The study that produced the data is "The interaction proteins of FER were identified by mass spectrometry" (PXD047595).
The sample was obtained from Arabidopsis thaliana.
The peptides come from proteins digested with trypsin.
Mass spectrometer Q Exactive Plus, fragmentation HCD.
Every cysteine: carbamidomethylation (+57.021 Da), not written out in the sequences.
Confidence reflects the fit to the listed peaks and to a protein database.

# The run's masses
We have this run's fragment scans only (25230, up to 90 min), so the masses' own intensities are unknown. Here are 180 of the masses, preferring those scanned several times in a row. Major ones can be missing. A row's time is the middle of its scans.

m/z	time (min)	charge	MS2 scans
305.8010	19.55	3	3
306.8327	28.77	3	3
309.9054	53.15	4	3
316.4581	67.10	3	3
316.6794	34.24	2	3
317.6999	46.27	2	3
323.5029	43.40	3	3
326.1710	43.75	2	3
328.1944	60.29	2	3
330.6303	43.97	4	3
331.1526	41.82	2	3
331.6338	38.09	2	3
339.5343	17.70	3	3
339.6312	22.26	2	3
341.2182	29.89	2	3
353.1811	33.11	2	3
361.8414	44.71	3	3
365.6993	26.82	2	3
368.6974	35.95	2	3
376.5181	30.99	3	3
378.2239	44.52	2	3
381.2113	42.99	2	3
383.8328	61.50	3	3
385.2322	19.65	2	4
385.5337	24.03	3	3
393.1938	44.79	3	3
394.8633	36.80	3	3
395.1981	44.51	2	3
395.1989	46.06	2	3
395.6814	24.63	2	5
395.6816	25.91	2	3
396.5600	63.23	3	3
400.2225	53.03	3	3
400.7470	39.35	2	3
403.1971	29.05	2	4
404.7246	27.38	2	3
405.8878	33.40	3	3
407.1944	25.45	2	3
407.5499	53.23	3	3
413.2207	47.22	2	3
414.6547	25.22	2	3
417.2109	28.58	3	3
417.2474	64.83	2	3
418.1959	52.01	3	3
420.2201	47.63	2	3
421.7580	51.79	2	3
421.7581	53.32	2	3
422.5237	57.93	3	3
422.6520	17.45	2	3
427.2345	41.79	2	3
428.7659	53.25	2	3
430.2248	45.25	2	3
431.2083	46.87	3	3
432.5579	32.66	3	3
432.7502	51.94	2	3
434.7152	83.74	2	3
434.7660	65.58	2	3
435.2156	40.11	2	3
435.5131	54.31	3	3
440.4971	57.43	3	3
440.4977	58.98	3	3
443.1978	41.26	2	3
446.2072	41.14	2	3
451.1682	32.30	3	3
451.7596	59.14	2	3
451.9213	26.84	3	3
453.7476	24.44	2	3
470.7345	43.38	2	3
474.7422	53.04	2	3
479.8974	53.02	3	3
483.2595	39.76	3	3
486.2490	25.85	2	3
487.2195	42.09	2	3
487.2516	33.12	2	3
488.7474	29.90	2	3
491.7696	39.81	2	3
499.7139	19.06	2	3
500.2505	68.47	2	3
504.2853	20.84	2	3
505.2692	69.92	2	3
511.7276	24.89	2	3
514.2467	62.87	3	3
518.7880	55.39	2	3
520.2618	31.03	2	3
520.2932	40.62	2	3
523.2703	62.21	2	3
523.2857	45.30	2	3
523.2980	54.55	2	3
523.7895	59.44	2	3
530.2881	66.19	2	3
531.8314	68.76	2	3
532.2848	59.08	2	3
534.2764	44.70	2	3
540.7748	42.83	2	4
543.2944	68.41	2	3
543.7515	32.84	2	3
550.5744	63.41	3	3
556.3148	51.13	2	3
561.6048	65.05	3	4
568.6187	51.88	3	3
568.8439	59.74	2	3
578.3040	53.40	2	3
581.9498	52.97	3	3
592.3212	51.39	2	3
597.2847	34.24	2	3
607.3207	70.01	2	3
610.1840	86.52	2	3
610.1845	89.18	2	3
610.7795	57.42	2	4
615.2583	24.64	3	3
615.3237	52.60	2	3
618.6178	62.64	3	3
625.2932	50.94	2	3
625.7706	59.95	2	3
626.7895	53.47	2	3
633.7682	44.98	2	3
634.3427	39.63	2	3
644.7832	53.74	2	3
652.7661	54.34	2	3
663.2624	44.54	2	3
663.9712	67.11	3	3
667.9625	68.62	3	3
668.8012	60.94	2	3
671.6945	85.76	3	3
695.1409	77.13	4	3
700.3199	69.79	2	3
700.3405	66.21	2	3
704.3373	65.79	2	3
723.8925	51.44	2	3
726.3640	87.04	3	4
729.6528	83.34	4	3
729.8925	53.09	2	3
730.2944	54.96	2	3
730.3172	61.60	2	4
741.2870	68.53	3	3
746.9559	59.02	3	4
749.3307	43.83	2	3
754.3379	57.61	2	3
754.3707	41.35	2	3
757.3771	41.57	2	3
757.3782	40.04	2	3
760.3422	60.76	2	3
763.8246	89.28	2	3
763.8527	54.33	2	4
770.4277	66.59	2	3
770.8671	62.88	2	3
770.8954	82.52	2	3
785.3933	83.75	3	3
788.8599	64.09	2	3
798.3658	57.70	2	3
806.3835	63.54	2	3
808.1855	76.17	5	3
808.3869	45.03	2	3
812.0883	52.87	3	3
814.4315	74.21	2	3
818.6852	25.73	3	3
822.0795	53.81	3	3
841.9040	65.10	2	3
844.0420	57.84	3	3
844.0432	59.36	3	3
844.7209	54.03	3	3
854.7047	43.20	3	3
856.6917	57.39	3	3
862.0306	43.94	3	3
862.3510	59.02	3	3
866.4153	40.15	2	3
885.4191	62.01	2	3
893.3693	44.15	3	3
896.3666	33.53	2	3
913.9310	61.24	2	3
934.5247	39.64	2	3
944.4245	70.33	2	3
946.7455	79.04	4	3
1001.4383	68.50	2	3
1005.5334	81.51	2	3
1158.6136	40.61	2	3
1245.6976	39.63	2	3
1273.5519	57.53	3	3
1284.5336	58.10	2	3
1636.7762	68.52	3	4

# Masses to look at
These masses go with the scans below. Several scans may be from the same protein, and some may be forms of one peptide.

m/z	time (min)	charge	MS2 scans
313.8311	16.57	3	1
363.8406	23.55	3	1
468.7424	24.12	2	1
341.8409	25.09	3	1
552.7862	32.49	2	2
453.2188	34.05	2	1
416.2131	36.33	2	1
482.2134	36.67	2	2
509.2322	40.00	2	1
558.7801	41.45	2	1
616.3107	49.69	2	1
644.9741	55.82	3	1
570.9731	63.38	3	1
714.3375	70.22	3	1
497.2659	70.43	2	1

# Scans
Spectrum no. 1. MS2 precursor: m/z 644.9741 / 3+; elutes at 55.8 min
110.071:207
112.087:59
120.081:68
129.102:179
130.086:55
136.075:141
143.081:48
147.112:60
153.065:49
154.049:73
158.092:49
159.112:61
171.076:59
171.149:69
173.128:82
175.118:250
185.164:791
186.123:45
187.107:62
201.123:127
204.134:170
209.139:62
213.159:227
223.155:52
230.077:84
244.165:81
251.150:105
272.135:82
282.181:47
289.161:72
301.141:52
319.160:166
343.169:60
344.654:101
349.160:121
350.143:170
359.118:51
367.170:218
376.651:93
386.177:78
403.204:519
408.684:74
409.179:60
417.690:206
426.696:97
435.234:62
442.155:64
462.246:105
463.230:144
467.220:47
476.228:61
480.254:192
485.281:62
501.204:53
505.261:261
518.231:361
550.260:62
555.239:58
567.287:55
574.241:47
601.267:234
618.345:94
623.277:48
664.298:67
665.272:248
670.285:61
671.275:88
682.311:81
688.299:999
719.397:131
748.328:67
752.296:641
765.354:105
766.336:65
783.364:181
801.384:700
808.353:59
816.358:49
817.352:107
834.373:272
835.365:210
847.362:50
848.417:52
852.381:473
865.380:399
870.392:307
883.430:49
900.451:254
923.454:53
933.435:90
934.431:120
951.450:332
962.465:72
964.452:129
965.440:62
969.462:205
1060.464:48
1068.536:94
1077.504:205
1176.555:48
Proposed peptides:
- QTHISDTSVVLSM(+15.99)DNNR: firm, 99%
Assigned peaks: {"110.071": "Imm-H", "112.087": "Imm-R-NH3", "158.092": "y1-NH3", "159.112": "SV-CO internal", "173.128": "IS-CO internal", "175.118": "y1", "185.164": "VL-CO internal", "187.107": "SV internal", "201.123": "IS internal", "213.159": "VL internal", "223.155": "HI-CO internal", "230.077": "DN internal", "251.150": "HI internal", "272.135": "y2-NH3", "289.161": "y2", "344.654": "y6-CH4SO++", "349.160": "b3-H2O", "350.143": "b3-NH3", "367.170": "b3", "376.651": "y6++", "386.177": "y3-NH3", "403.204": "y3", "426.696": "b8-H2O++", "462.246": "b4-H2O", "463.230": "b4-NH3", "476.228": "b9-H2O++", "480.254": "b4", "501.204": "y4-NH3", "518.231": "y4", "550.260": "b5-NH3", "567.287": "b5", "601.267": "y5-CH4SO", "664.298": "b6-H2O", "665.272": "y5", "682.311": "b6", "688.299": "y6-CH4SO", "752.296": "y6", "765.354": "b7-H2O", "766.336": "b7-NH3", "783.364": "b7", "801.384": "y7-CH4SO", "847.362": "y7-H2O", "852.381": "b8-H2O", "865.380": "y7", "870.392": "b8", "900.451": "y8-CH4SO", "951.450": "b9-H2O", "964.452": "y8", "969.462": "b9", "1068.536": "b10"}

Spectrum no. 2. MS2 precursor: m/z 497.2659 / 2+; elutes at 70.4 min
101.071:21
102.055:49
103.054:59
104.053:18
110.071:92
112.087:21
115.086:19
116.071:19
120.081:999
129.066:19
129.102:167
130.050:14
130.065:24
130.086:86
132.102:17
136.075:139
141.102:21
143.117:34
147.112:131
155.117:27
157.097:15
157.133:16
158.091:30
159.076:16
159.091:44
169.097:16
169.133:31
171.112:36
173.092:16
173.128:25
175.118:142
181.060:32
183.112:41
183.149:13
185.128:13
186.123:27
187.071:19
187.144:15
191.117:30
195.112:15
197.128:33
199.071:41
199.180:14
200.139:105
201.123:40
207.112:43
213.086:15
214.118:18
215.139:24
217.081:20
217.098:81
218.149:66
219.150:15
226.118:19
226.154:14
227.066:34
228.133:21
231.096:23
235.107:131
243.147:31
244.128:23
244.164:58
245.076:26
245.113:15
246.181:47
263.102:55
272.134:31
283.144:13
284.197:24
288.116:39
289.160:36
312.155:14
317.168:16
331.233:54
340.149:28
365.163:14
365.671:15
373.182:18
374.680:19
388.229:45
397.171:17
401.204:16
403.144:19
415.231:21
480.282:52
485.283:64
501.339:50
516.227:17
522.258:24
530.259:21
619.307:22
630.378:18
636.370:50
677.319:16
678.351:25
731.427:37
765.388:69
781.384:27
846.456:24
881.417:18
Proposed peptides:
- FDTEGLLAK: firm, 99%
Assigned peaks: {"102.055": "Imm-E", "120.081": "Imm-F", "129.102": "y1-H2O", "130.086": "y1-NH3", "147.112": "y1", "200.139": "y2-H2O", "201.123": "y2-NH3", "218.149": "y2", "219.150": "y2 M+1", "235.107": "a2", "263.102": "b2", "284.197": "GLL internal", "288.116": "TEG internal", "331.233": "y3", "401.204": "TEGL internal", "403.144": "DTEG internal", "501.339": "y5", "630.378": "y6", "731.427": "y7", "846.456": "y8"}

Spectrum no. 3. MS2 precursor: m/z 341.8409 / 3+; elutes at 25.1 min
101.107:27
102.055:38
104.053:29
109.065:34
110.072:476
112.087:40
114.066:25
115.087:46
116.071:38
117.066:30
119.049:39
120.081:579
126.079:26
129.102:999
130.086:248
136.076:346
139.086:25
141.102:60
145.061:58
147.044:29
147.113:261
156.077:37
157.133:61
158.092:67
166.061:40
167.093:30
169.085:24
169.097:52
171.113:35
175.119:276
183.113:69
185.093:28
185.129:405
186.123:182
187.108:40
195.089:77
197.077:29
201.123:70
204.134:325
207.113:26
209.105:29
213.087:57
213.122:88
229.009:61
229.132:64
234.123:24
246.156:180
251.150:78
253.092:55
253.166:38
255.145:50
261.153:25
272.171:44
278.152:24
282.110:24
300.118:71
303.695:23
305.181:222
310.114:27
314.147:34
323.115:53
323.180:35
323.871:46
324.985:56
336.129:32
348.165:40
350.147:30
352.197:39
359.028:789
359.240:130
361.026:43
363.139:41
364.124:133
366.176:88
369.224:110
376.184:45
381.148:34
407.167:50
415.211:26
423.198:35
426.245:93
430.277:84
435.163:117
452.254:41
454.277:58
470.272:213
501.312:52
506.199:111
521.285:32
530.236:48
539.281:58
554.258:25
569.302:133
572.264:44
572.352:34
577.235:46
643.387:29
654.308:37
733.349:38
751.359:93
Proposed peptides:
- SGKPDSFTGK: firm, 99%
Assigned peaks: {"101.107": "Imm-K", "117.066": "a2", "120.081": "Imm-F", "129.102": "y1-H2O", "130.086": "y1-NH3", "145.061": "b2", "147.113": "y1", "186.123": "y2-H2O", "187.108": "y2-NH3", "204.134": "y2", "255.145": "b3-H2O", "282.110": "PDS-H2O internal", "300.118": "PDS internal", "305.181": "y3", "352.197": "b4-H2O", "376.184": "y7++", "452.254": "y4", "539.281": "y5", "554.258": "b6-H2O", "572.264": "b6", "654.308": "y6", "733.349": "y7-H2O", "751.359": "y7"}

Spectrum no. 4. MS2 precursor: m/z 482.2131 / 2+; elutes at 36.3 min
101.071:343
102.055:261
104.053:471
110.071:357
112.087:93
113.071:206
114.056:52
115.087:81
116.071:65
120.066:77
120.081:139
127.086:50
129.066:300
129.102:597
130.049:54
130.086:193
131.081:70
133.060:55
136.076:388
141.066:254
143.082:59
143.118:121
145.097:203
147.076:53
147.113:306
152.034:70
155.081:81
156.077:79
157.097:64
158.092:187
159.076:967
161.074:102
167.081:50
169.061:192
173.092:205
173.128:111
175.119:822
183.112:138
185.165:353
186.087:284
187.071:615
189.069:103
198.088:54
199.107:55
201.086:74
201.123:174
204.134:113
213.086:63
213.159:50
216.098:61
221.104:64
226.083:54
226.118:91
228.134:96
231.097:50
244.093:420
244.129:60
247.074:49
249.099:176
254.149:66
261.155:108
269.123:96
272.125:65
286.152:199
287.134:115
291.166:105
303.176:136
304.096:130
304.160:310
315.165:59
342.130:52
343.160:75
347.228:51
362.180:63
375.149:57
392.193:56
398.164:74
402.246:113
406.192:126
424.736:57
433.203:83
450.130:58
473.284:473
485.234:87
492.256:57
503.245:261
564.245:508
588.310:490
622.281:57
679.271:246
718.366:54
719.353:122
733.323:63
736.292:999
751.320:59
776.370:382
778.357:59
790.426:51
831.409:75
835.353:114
Proposed peptides:
- GAVGDMEER: firm, 99%
Assigned peaks: {"101.071": "a2", "102.055": "Imm-E", "104.053": "Imm-M", "112.087": "Imm-R-NH3", "129.066": "b2", "158.092": "y1-NH3", "175.119": "y1", "228.134": "b3", "272.125": "VGD internal", "286.152": "y2-H2O", "287.134": "y2-NH3", "304.096": "GDM internal", "304.160": "y2", "343.160": "AVGD internal", "433.203": "y3", "564.245": "y4", "679.271": "y5", "736.292": "y6", "835.353": "y7"}

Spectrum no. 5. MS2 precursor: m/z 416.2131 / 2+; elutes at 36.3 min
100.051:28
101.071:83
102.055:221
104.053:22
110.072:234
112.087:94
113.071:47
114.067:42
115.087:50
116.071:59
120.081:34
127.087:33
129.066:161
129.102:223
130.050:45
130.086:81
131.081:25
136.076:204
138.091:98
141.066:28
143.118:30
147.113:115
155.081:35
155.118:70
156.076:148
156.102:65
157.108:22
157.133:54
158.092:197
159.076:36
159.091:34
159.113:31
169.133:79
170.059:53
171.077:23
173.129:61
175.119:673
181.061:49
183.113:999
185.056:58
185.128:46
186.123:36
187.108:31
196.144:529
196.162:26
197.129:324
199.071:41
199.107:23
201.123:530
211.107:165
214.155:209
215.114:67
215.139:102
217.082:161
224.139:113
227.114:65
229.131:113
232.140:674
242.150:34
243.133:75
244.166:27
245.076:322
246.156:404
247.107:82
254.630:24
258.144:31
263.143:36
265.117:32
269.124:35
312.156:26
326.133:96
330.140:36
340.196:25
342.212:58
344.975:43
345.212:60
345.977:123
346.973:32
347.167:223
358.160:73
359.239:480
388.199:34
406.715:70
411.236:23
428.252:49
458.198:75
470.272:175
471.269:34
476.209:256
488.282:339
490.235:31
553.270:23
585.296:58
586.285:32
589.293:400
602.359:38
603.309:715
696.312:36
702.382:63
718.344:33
Proposed peptides:
- EVDELAR: firm, 99%
Assigned peaks: {"102.055": "a1", "112.087": "Imm-R-NH3", "157.108": "y1-H2O", "158.092": "y1-NH3", "175.119": "y1", "201.123": "a2", "211.107": "b2-H2O", "229.131": "y2-NH3", "246.156": "y2", "326.133": "b3-H2O", "342.212": "y3-NH3", "358.160": "DEL internal", "359.239": "y3", "470.272": "y4-H2O", "488.282": "y4", "585.296": "y5-H2O", "586.285": "y5-NH3", "603.309": "y5", "702.382": "y6"}

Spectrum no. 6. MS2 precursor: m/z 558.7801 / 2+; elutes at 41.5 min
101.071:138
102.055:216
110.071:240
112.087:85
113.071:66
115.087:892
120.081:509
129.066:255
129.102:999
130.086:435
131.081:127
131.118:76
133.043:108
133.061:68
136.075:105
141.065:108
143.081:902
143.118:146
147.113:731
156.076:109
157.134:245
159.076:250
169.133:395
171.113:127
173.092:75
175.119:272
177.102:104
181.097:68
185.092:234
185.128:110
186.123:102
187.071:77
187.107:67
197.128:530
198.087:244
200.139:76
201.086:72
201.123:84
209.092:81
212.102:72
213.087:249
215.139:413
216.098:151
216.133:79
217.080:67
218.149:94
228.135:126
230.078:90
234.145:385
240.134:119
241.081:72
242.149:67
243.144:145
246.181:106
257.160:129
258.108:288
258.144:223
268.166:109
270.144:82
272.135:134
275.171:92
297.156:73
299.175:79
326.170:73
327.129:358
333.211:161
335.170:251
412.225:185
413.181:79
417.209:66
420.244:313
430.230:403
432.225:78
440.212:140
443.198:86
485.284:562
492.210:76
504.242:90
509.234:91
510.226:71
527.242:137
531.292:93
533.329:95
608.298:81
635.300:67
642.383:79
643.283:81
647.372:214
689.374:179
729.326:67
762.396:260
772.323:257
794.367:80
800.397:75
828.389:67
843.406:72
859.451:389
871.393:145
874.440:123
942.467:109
Proposed peptides:
- AADPDNLSVSK: firm, 99%
Assigned peaks: {"115.087": "a2", "129.102": "y1-H2O", "130.086": "y1-NH3", "143.081": "b2", "147.113": "y1", "216.133": "y2-H2O", "234.145": "y2", "258.108": "b3", "327.129": "PDN internal", "333.211": "y3", "420.244": "y4", "430.230": "y8++", "440.212": "PDNL internal", "527.242": "PDNLS internal", "533.329": "y5", "647.372": "y6", "762.396": "y7", "859.451": "y8"}

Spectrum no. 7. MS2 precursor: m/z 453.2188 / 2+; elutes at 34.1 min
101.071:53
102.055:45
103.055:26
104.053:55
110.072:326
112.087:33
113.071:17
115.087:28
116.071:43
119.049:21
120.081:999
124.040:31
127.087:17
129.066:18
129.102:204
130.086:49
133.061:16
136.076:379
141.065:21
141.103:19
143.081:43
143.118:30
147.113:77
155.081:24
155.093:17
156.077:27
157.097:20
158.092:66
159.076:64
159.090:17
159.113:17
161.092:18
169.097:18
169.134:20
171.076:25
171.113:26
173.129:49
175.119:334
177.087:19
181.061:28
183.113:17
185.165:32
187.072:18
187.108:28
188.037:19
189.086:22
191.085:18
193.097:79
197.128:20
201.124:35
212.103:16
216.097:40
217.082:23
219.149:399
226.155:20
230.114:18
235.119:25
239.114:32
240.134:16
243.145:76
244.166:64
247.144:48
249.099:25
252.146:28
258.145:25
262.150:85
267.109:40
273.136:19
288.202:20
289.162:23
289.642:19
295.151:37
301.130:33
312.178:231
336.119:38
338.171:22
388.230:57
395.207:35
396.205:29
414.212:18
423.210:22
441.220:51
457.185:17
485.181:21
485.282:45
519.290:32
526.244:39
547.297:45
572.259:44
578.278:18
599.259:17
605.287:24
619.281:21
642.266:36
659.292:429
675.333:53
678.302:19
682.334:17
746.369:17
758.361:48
Proposed peptides:
- FVSMEHR: firm, 99%
Assigned peaks: {"102.055": "Imm-E", "104.053": "Imm-M", "110.072": "Imm-H", "112.087": "Imm-R-NH3", "120.081": "Imm-F", "158.092": "y1-NH3", "159.113": "VS-CO internal", "169.097": "VS-H2O internal", "175.119": "y1", "187.108": "VS internal", "219.149": "a2", "239.114": "EH-CO internal", "247.144": "b2", "249.099": "EH-H2O internal", "267.109": "EH internal", "295.151": "y2-NH3", "312.178": "y2", "423.210": "y3-H2O", "441.220": "y3", "485.181": "SMEH internal", "572.259": "y4", "642.266": "y5-NH3", "659.292": "y5", "758.361": "y6"}

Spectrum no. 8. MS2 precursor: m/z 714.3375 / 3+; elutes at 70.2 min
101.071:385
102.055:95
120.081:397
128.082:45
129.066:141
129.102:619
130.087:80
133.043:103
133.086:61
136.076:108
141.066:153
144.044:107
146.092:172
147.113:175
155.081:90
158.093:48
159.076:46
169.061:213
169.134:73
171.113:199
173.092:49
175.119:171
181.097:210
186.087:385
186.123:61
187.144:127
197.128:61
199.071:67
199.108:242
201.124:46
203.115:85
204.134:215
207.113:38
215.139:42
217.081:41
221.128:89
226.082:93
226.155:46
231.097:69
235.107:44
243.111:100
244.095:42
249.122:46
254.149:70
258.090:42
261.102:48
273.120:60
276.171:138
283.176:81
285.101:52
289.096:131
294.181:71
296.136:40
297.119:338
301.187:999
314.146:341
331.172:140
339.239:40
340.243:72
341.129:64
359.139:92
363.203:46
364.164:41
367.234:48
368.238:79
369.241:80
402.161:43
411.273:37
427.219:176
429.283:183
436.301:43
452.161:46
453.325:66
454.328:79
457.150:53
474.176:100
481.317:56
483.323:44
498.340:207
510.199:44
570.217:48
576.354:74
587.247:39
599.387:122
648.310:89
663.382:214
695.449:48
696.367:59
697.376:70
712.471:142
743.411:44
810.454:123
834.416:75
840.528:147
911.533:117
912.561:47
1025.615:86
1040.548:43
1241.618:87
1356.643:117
Proposed peptides:
- ANQCPTIDGGSETFSFKPGK: firm, 99%
Assigned peaks: {"101.071": "Imm-Q", "102.055": "Imm-E", "120.081": "Imm-F", "129.102": "y1-H2O", "130.087": "y1-NH3", "133.043": "Imm-C(cam)", "147.113": "y1", "158.093": "a2", "169.061": "b2-NH3", "186.087": "b2", "186.123": "y2-H2O", "204.134": "y2", "283.176": "y3-H2O", "296.136": "b3-H2O", "297.119": "b3-NH3", "301.187": "y3", "314.146": "b3", "341.129": "CPT-H2O internal", "359.139": "CPT internal", "363.203": "SFK internal", "411.273": "y4-H2O", "427.219": "PTID internal", "429.283": "y4", "457.150": "b4-NH3", "474.176": "b4", "576.354": "y5", "663.382": "y6", "810.454": "y7", "834.416": "y16++", "1040.548": "y9", "1241.618": "y12", "1356.643": "y13"}

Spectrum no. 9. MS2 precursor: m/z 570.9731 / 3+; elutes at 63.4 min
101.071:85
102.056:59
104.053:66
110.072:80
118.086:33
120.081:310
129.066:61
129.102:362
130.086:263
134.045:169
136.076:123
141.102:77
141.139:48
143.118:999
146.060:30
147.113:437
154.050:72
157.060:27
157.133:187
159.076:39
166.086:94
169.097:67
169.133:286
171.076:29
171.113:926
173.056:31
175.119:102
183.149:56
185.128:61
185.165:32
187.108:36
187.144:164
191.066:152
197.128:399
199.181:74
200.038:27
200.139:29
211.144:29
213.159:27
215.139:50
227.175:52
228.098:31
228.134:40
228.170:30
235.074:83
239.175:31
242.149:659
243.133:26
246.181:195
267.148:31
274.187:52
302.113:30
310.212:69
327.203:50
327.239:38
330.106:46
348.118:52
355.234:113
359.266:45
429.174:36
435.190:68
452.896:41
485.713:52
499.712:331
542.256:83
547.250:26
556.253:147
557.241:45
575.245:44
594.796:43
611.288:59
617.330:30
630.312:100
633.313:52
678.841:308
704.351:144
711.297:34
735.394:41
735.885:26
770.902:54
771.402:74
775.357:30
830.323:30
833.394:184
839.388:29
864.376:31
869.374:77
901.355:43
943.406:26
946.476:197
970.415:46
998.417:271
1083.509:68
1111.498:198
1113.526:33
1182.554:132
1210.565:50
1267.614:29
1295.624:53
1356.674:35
Proposed peptides:
- AVALPAGGRGDEEELVK: firm, 99%
Assigned peaks: {"102.056": "Imm-E", "129.102": "y1-H2O", "130.086": "y1-NH3", "143.118": "a2", "147.113": "y1", "171.113": "b2", "228.170": "y2-H2O", "242.149": "b3", "246.181": "y2", "327.239": "a4", "355.234": "b4", "359.266": "y3", "594.796": "y11++", "630.312": "y12++", "678.841": "y13++", "770.902": "y15++", "771.402": "y15++ M+1", "1356.674": "y13"}

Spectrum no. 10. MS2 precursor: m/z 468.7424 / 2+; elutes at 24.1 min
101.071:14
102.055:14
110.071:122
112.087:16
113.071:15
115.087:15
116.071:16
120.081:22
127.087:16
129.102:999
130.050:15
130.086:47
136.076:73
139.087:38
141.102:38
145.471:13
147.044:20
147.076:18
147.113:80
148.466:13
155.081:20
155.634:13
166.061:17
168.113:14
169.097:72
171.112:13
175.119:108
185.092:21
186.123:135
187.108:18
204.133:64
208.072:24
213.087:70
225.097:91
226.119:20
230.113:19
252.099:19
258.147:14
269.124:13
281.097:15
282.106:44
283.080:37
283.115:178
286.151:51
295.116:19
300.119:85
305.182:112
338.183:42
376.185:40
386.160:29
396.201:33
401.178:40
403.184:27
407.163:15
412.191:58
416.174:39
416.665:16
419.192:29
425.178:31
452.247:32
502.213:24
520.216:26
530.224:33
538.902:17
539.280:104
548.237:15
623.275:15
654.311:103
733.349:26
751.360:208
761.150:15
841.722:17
Against scan 3, this peptide measures about 87.03 Da lighter. Shared peaks include scan 3's y1, y2, y3, y4, y5, y6, y7 and y7++.
Proposed peptides:
- GKPDSFTGK: firm, 99%
Assigned peaks: {"120.081": "Imm-F", "129.102": "y1-H2O", "130.086": "y1-NH3", "147.113": "y1", "168.113": "b2-H2O", "169.097": "b2-NH3", "186.123": "b2", "187.108": "y2-NH3", "204.133": "y2", "282.106": "PDS-H2O internal", "300.119": "PDS internal", "305.182": "y3", "376.185": "y7++", "452.247": "y4", "539.280": "y5", "548.237": "PDSFT internal", "654.311": "y6", "733.349": "b7", "751.360": "y7"}

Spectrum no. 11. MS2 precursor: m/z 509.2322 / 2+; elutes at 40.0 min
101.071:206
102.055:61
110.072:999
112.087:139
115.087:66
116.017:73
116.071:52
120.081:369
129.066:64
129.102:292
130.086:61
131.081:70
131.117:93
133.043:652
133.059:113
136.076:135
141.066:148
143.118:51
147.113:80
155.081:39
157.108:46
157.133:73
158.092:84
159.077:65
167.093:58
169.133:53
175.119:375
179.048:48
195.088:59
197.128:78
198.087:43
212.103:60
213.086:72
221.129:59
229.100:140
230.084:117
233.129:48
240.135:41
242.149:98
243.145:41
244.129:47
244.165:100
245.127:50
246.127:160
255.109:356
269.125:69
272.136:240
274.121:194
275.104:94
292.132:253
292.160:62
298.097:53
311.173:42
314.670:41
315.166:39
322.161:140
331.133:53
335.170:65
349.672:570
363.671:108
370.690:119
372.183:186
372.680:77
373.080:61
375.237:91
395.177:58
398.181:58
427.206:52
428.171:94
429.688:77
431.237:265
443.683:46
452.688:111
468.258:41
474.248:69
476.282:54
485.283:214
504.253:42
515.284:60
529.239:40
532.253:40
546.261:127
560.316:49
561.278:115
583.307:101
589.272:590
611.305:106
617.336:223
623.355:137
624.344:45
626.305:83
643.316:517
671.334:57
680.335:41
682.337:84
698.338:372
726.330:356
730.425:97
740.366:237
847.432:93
Proposed peptides:
- DRPYGHCL: good, 95%
Assigned peaks: {"110.072": "Imm-H", "112.087": "Imm-R-NH3", "133.043": "Imm-C(cam)", "136.076": "Imm-Y", "255.109": "b2-NH3", "272.136": "b2", "274.121": "y2-H2O", "292.132": "y2", "363.671": "b6++", "443.683": "b7++", "474.248": "RPYG internal", "504.253": "a4", "532.253": "b4", "561.278": "a5", "589.272": "b5", "698.338": "a6", "726.330": "b6"}

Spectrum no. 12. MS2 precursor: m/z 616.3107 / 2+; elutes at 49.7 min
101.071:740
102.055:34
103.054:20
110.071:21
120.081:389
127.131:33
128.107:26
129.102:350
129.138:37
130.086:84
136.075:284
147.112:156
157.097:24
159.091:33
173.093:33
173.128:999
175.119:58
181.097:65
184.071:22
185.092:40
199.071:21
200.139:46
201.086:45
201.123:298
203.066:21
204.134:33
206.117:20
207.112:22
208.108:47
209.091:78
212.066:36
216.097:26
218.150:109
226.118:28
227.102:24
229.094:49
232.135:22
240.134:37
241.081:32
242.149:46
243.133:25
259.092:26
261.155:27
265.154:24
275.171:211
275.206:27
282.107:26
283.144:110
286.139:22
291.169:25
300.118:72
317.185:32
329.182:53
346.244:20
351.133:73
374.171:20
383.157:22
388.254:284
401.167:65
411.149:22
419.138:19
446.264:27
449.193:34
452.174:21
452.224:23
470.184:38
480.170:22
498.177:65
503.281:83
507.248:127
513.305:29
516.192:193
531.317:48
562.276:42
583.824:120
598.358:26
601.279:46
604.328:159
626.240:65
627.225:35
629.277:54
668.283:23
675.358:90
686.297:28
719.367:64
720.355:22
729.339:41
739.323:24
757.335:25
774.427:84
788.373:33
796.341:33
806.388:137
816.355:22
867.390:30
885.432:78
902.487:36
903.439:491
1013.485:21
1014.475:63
Proposed peptides:
- SLQPSDTDLGAK: firm, 99%
Assigned peaks: {"101.071": "Imm-Q", "129.102": "y1-H2O", "130.086": "y1-NH3", "147.112": "y1", "157.097": "PS-CO internal", "173.128": "a2", "185.092": "PS internal", "200.139": "y2-H2O", "201.123": "b2", "203.066": "SD internal", "218.150": "y2", "226.118": "QP internal", "242.149": "LQ internal", "275.171": "y3", "282.107": "PSD-H2O internal", "286.139": "DLG internal", "300.118": "PSD internal", "329.182": "b3", "388.254": "y4", "401.167": "PSDT internal", "419.138": "SDTD internal", "452.224": "y9++", "503.281": "y5", "507.248": "y10-H2O++", "516.192": "PSDTD internal", "604.328": "y6", "629.277": "PSDTDL internal", "729.339": "b7", "788.373": "y8-H2O", "806.388": "y8", "885.432": "y9-H2O", "903.439": "y9", "1013.485": "y10-H2O", "1014.475": "b10"}

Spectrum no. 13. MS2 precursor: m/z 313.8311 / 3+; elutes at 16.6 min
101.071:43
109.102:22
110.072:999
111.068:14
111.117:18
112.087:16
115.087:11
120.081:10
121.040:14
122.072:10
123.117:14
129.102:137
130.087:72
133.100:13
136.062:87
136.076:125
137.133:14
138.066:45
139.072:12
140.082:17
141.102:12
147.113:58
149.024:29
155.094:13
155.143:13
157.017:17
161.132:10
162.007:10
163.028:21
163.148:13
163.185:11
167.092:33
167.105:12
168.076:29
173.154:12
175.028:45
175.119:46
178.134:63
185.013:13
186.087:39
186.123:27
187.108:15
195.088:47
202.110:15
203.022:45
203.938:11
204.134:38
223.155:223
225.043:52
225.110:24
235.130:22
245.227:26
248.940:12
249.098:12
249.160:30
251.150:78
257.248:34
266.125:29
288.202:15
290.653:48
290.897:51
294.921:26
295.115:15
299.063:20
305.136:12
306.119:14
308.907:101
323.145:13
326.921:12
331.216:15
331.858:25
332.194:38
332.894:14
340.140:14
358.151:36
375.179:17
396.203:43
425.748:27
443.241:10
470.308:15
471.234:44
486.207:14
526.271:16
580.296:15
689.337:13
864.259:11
Proposed peptides:
- HIYGHQGK: firm, 99%
Assigned peaks: {"101.071": "Imm-Q", "110.072": "Imm-H", "129.102": "y1-H2O", "130.087": "y1-NH3", "136.076": "Imm-Y", "147.113": "y1", "167.092": "GH-CO internal", "186.087": "QG internal", "186.123": "y2-H2O", "187.108": "y2-NH3", "195.088": "GH internal", "204.134": "y2", "223.155": "a2", "235.130": "y4++", "251.150": "b2", "266.125": "HQ internal", "323.145": "GHQ internal", "332.194": "y3", "358.151": "YGH internal", "396.203": "b3-H2O", "443.241": "a4", "471.234": "b4", "486.207": "YGHQ internal", "526.271": "y5", "689.337": "y6"}

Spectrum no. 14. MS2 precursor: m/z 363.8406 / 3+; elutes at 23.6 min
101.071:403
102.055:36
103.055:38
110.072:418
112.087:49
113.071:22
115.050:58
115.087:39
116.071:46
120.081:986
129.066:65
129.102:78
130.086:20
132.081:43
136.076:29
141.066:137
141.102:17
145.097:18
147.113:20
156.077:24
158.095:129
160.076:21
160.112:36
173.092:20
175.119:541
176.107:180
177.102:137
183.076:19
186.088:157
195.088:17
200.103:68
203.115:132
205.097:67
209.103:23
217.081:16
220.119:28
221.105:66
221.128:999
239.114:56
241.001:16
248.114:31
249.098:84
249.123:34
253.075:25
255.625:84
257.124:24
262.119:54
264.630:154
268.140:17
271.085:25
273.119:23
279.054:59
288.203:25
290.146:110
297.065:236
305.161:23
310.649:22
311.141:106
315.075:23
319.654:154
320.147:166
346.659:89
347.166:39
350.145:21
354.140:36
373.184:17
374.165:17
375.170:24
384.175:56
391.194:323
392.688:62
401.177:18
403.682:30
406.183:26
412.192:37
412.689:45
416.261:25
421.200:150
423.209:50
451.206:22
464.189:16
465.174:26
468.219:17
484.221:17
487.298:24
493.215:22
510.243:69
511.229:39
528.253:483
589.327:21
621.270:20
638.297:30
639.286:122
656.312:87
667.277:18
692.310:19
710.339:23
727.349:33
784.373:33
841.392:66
Proposed peptides:
- TFGGAQHTDR: firm, 99%
Assigned peaks: {"101.071": "Imm-Q", "110.072": "Imm-H", "112.087": "Imm-R-NH3", "115.050": "GG internal", "120.081": "Imm-F", "129.066": "GA internal", "175.119": "y1", "177.102": "FG-CO internal", "186.088": "GGA internal", "200.103": "AQ internal", "205.097": "FG internal", "217.081": "TD internal", "221.105": "HT-H2O internal", "221.128": "a2", "239.114": "HT internal", "249.123": "b2", "255.625": "y4-H2O++", "257.124": "GAQ internal", "262.119": "FGG internal", "264.630": "y4++", "273.119": "y2-NH3", "290.146": "y2", "319.654": "y5-H2O++", "320.147": "y5-NH3++", "354.140": "HTD internal", "373.184": "y3-H2O", "374.165": "y3-NH3", "384.175": "y7-NH3++", "391.194": "y3", "392.688": "y7++", "412.192": "y8-H2O++", "412.689": "y8-NH3++", "421.200": "y8++", "510.243": "y4-H2O", "511.229": "y4-NH3", "528.253": "y4", "638.297": "y5-H2O", "639.286": "y5-NH3", "656.312": "y5", "727.349": "y6", "784.373": "y7", "841.392": "y8"}

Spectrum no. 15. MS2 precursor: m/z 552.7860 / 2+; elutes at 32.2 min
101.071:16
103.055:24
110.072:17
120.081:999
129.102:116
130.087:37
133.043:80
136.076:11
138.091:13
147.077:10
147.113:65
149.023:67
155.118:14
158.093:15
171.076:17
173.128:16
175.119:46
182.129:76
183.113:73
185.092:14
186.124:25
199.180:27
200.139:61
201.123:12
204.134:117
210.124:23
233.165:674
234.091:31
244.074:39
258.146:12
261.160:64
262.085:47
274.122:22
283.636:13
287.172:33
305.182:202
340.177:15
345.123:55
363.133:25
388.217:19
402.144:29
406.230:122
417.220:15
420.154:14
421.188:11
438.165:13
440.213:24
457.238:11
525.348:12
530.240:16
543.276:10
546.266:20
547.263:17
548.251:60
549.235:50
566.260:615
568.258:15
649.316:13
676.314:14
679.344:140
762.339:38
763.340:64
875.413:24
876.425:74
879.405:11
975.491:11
Proposed peptides: no confident match

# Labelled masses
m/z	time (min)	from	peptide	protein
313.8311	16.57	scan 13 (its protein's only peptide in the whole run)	HIYGHQGK	Nicalin (A0A654FDL4) (rests on one peptide)
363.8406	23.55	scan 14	TFGGAQHTDR	GSL-OH
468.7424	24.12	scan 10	GKPDSFTGK	PSBO1
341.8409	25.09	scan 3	SGKPDSFTGK	PSBO1
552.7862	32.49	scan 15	unlabelled	-
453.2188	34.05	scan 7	FVSMEHR	GSL-OH
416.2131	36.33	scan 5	EVDELAR	CCT2
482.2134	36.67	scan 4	GAVGDMEER	CCT2
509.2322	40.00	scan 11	DRPYGHCL	RPL27C
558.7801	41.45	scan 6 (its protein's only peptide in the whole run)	AADPDNLSVSK	ARL8A (or a close relative) (rests on one peptide)
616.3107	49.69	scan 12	SLQPSDTDLGAK	PSBO1 (or a close relative)
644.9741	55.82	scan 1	QTHISDTSVVLSM(+15.99)DNNR	KRT6A of Homo sapiens (or a close relative), a contaminant
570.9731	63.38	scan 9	AVALPAGGRGDEEELVK	PSBO1
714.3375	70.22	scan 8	ANQCPTIDGGSETFSFKPGK	PSBO1
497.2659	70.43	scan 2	FDTEGLLAK	ACR11

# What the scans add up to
- Scans 3, 8, 9, 10 and 12: 5 peptides of Oxygen-evolving enhancer protein 1-1, chloroplastic (PSBO1, P23321). These scans cover residues 111-130, 221-230, 256-272 and 305-316 of its 332 residues. 1 of the peptides could also come from a close relative.
- Scans 4 and 5: 2 peptides of T-complex protein 1 subunit beta (CCT2, Q940P8). These scans cover residues 415-421 and 478-486 of its 527 residues.
- Scans 7 and 14: 2 peptides of Probable 2-oxoacid dependent dioxygenase (GSL-OH, Q9SKK4). These scans cover residues 225-234 and 282-288 of its 359 residues.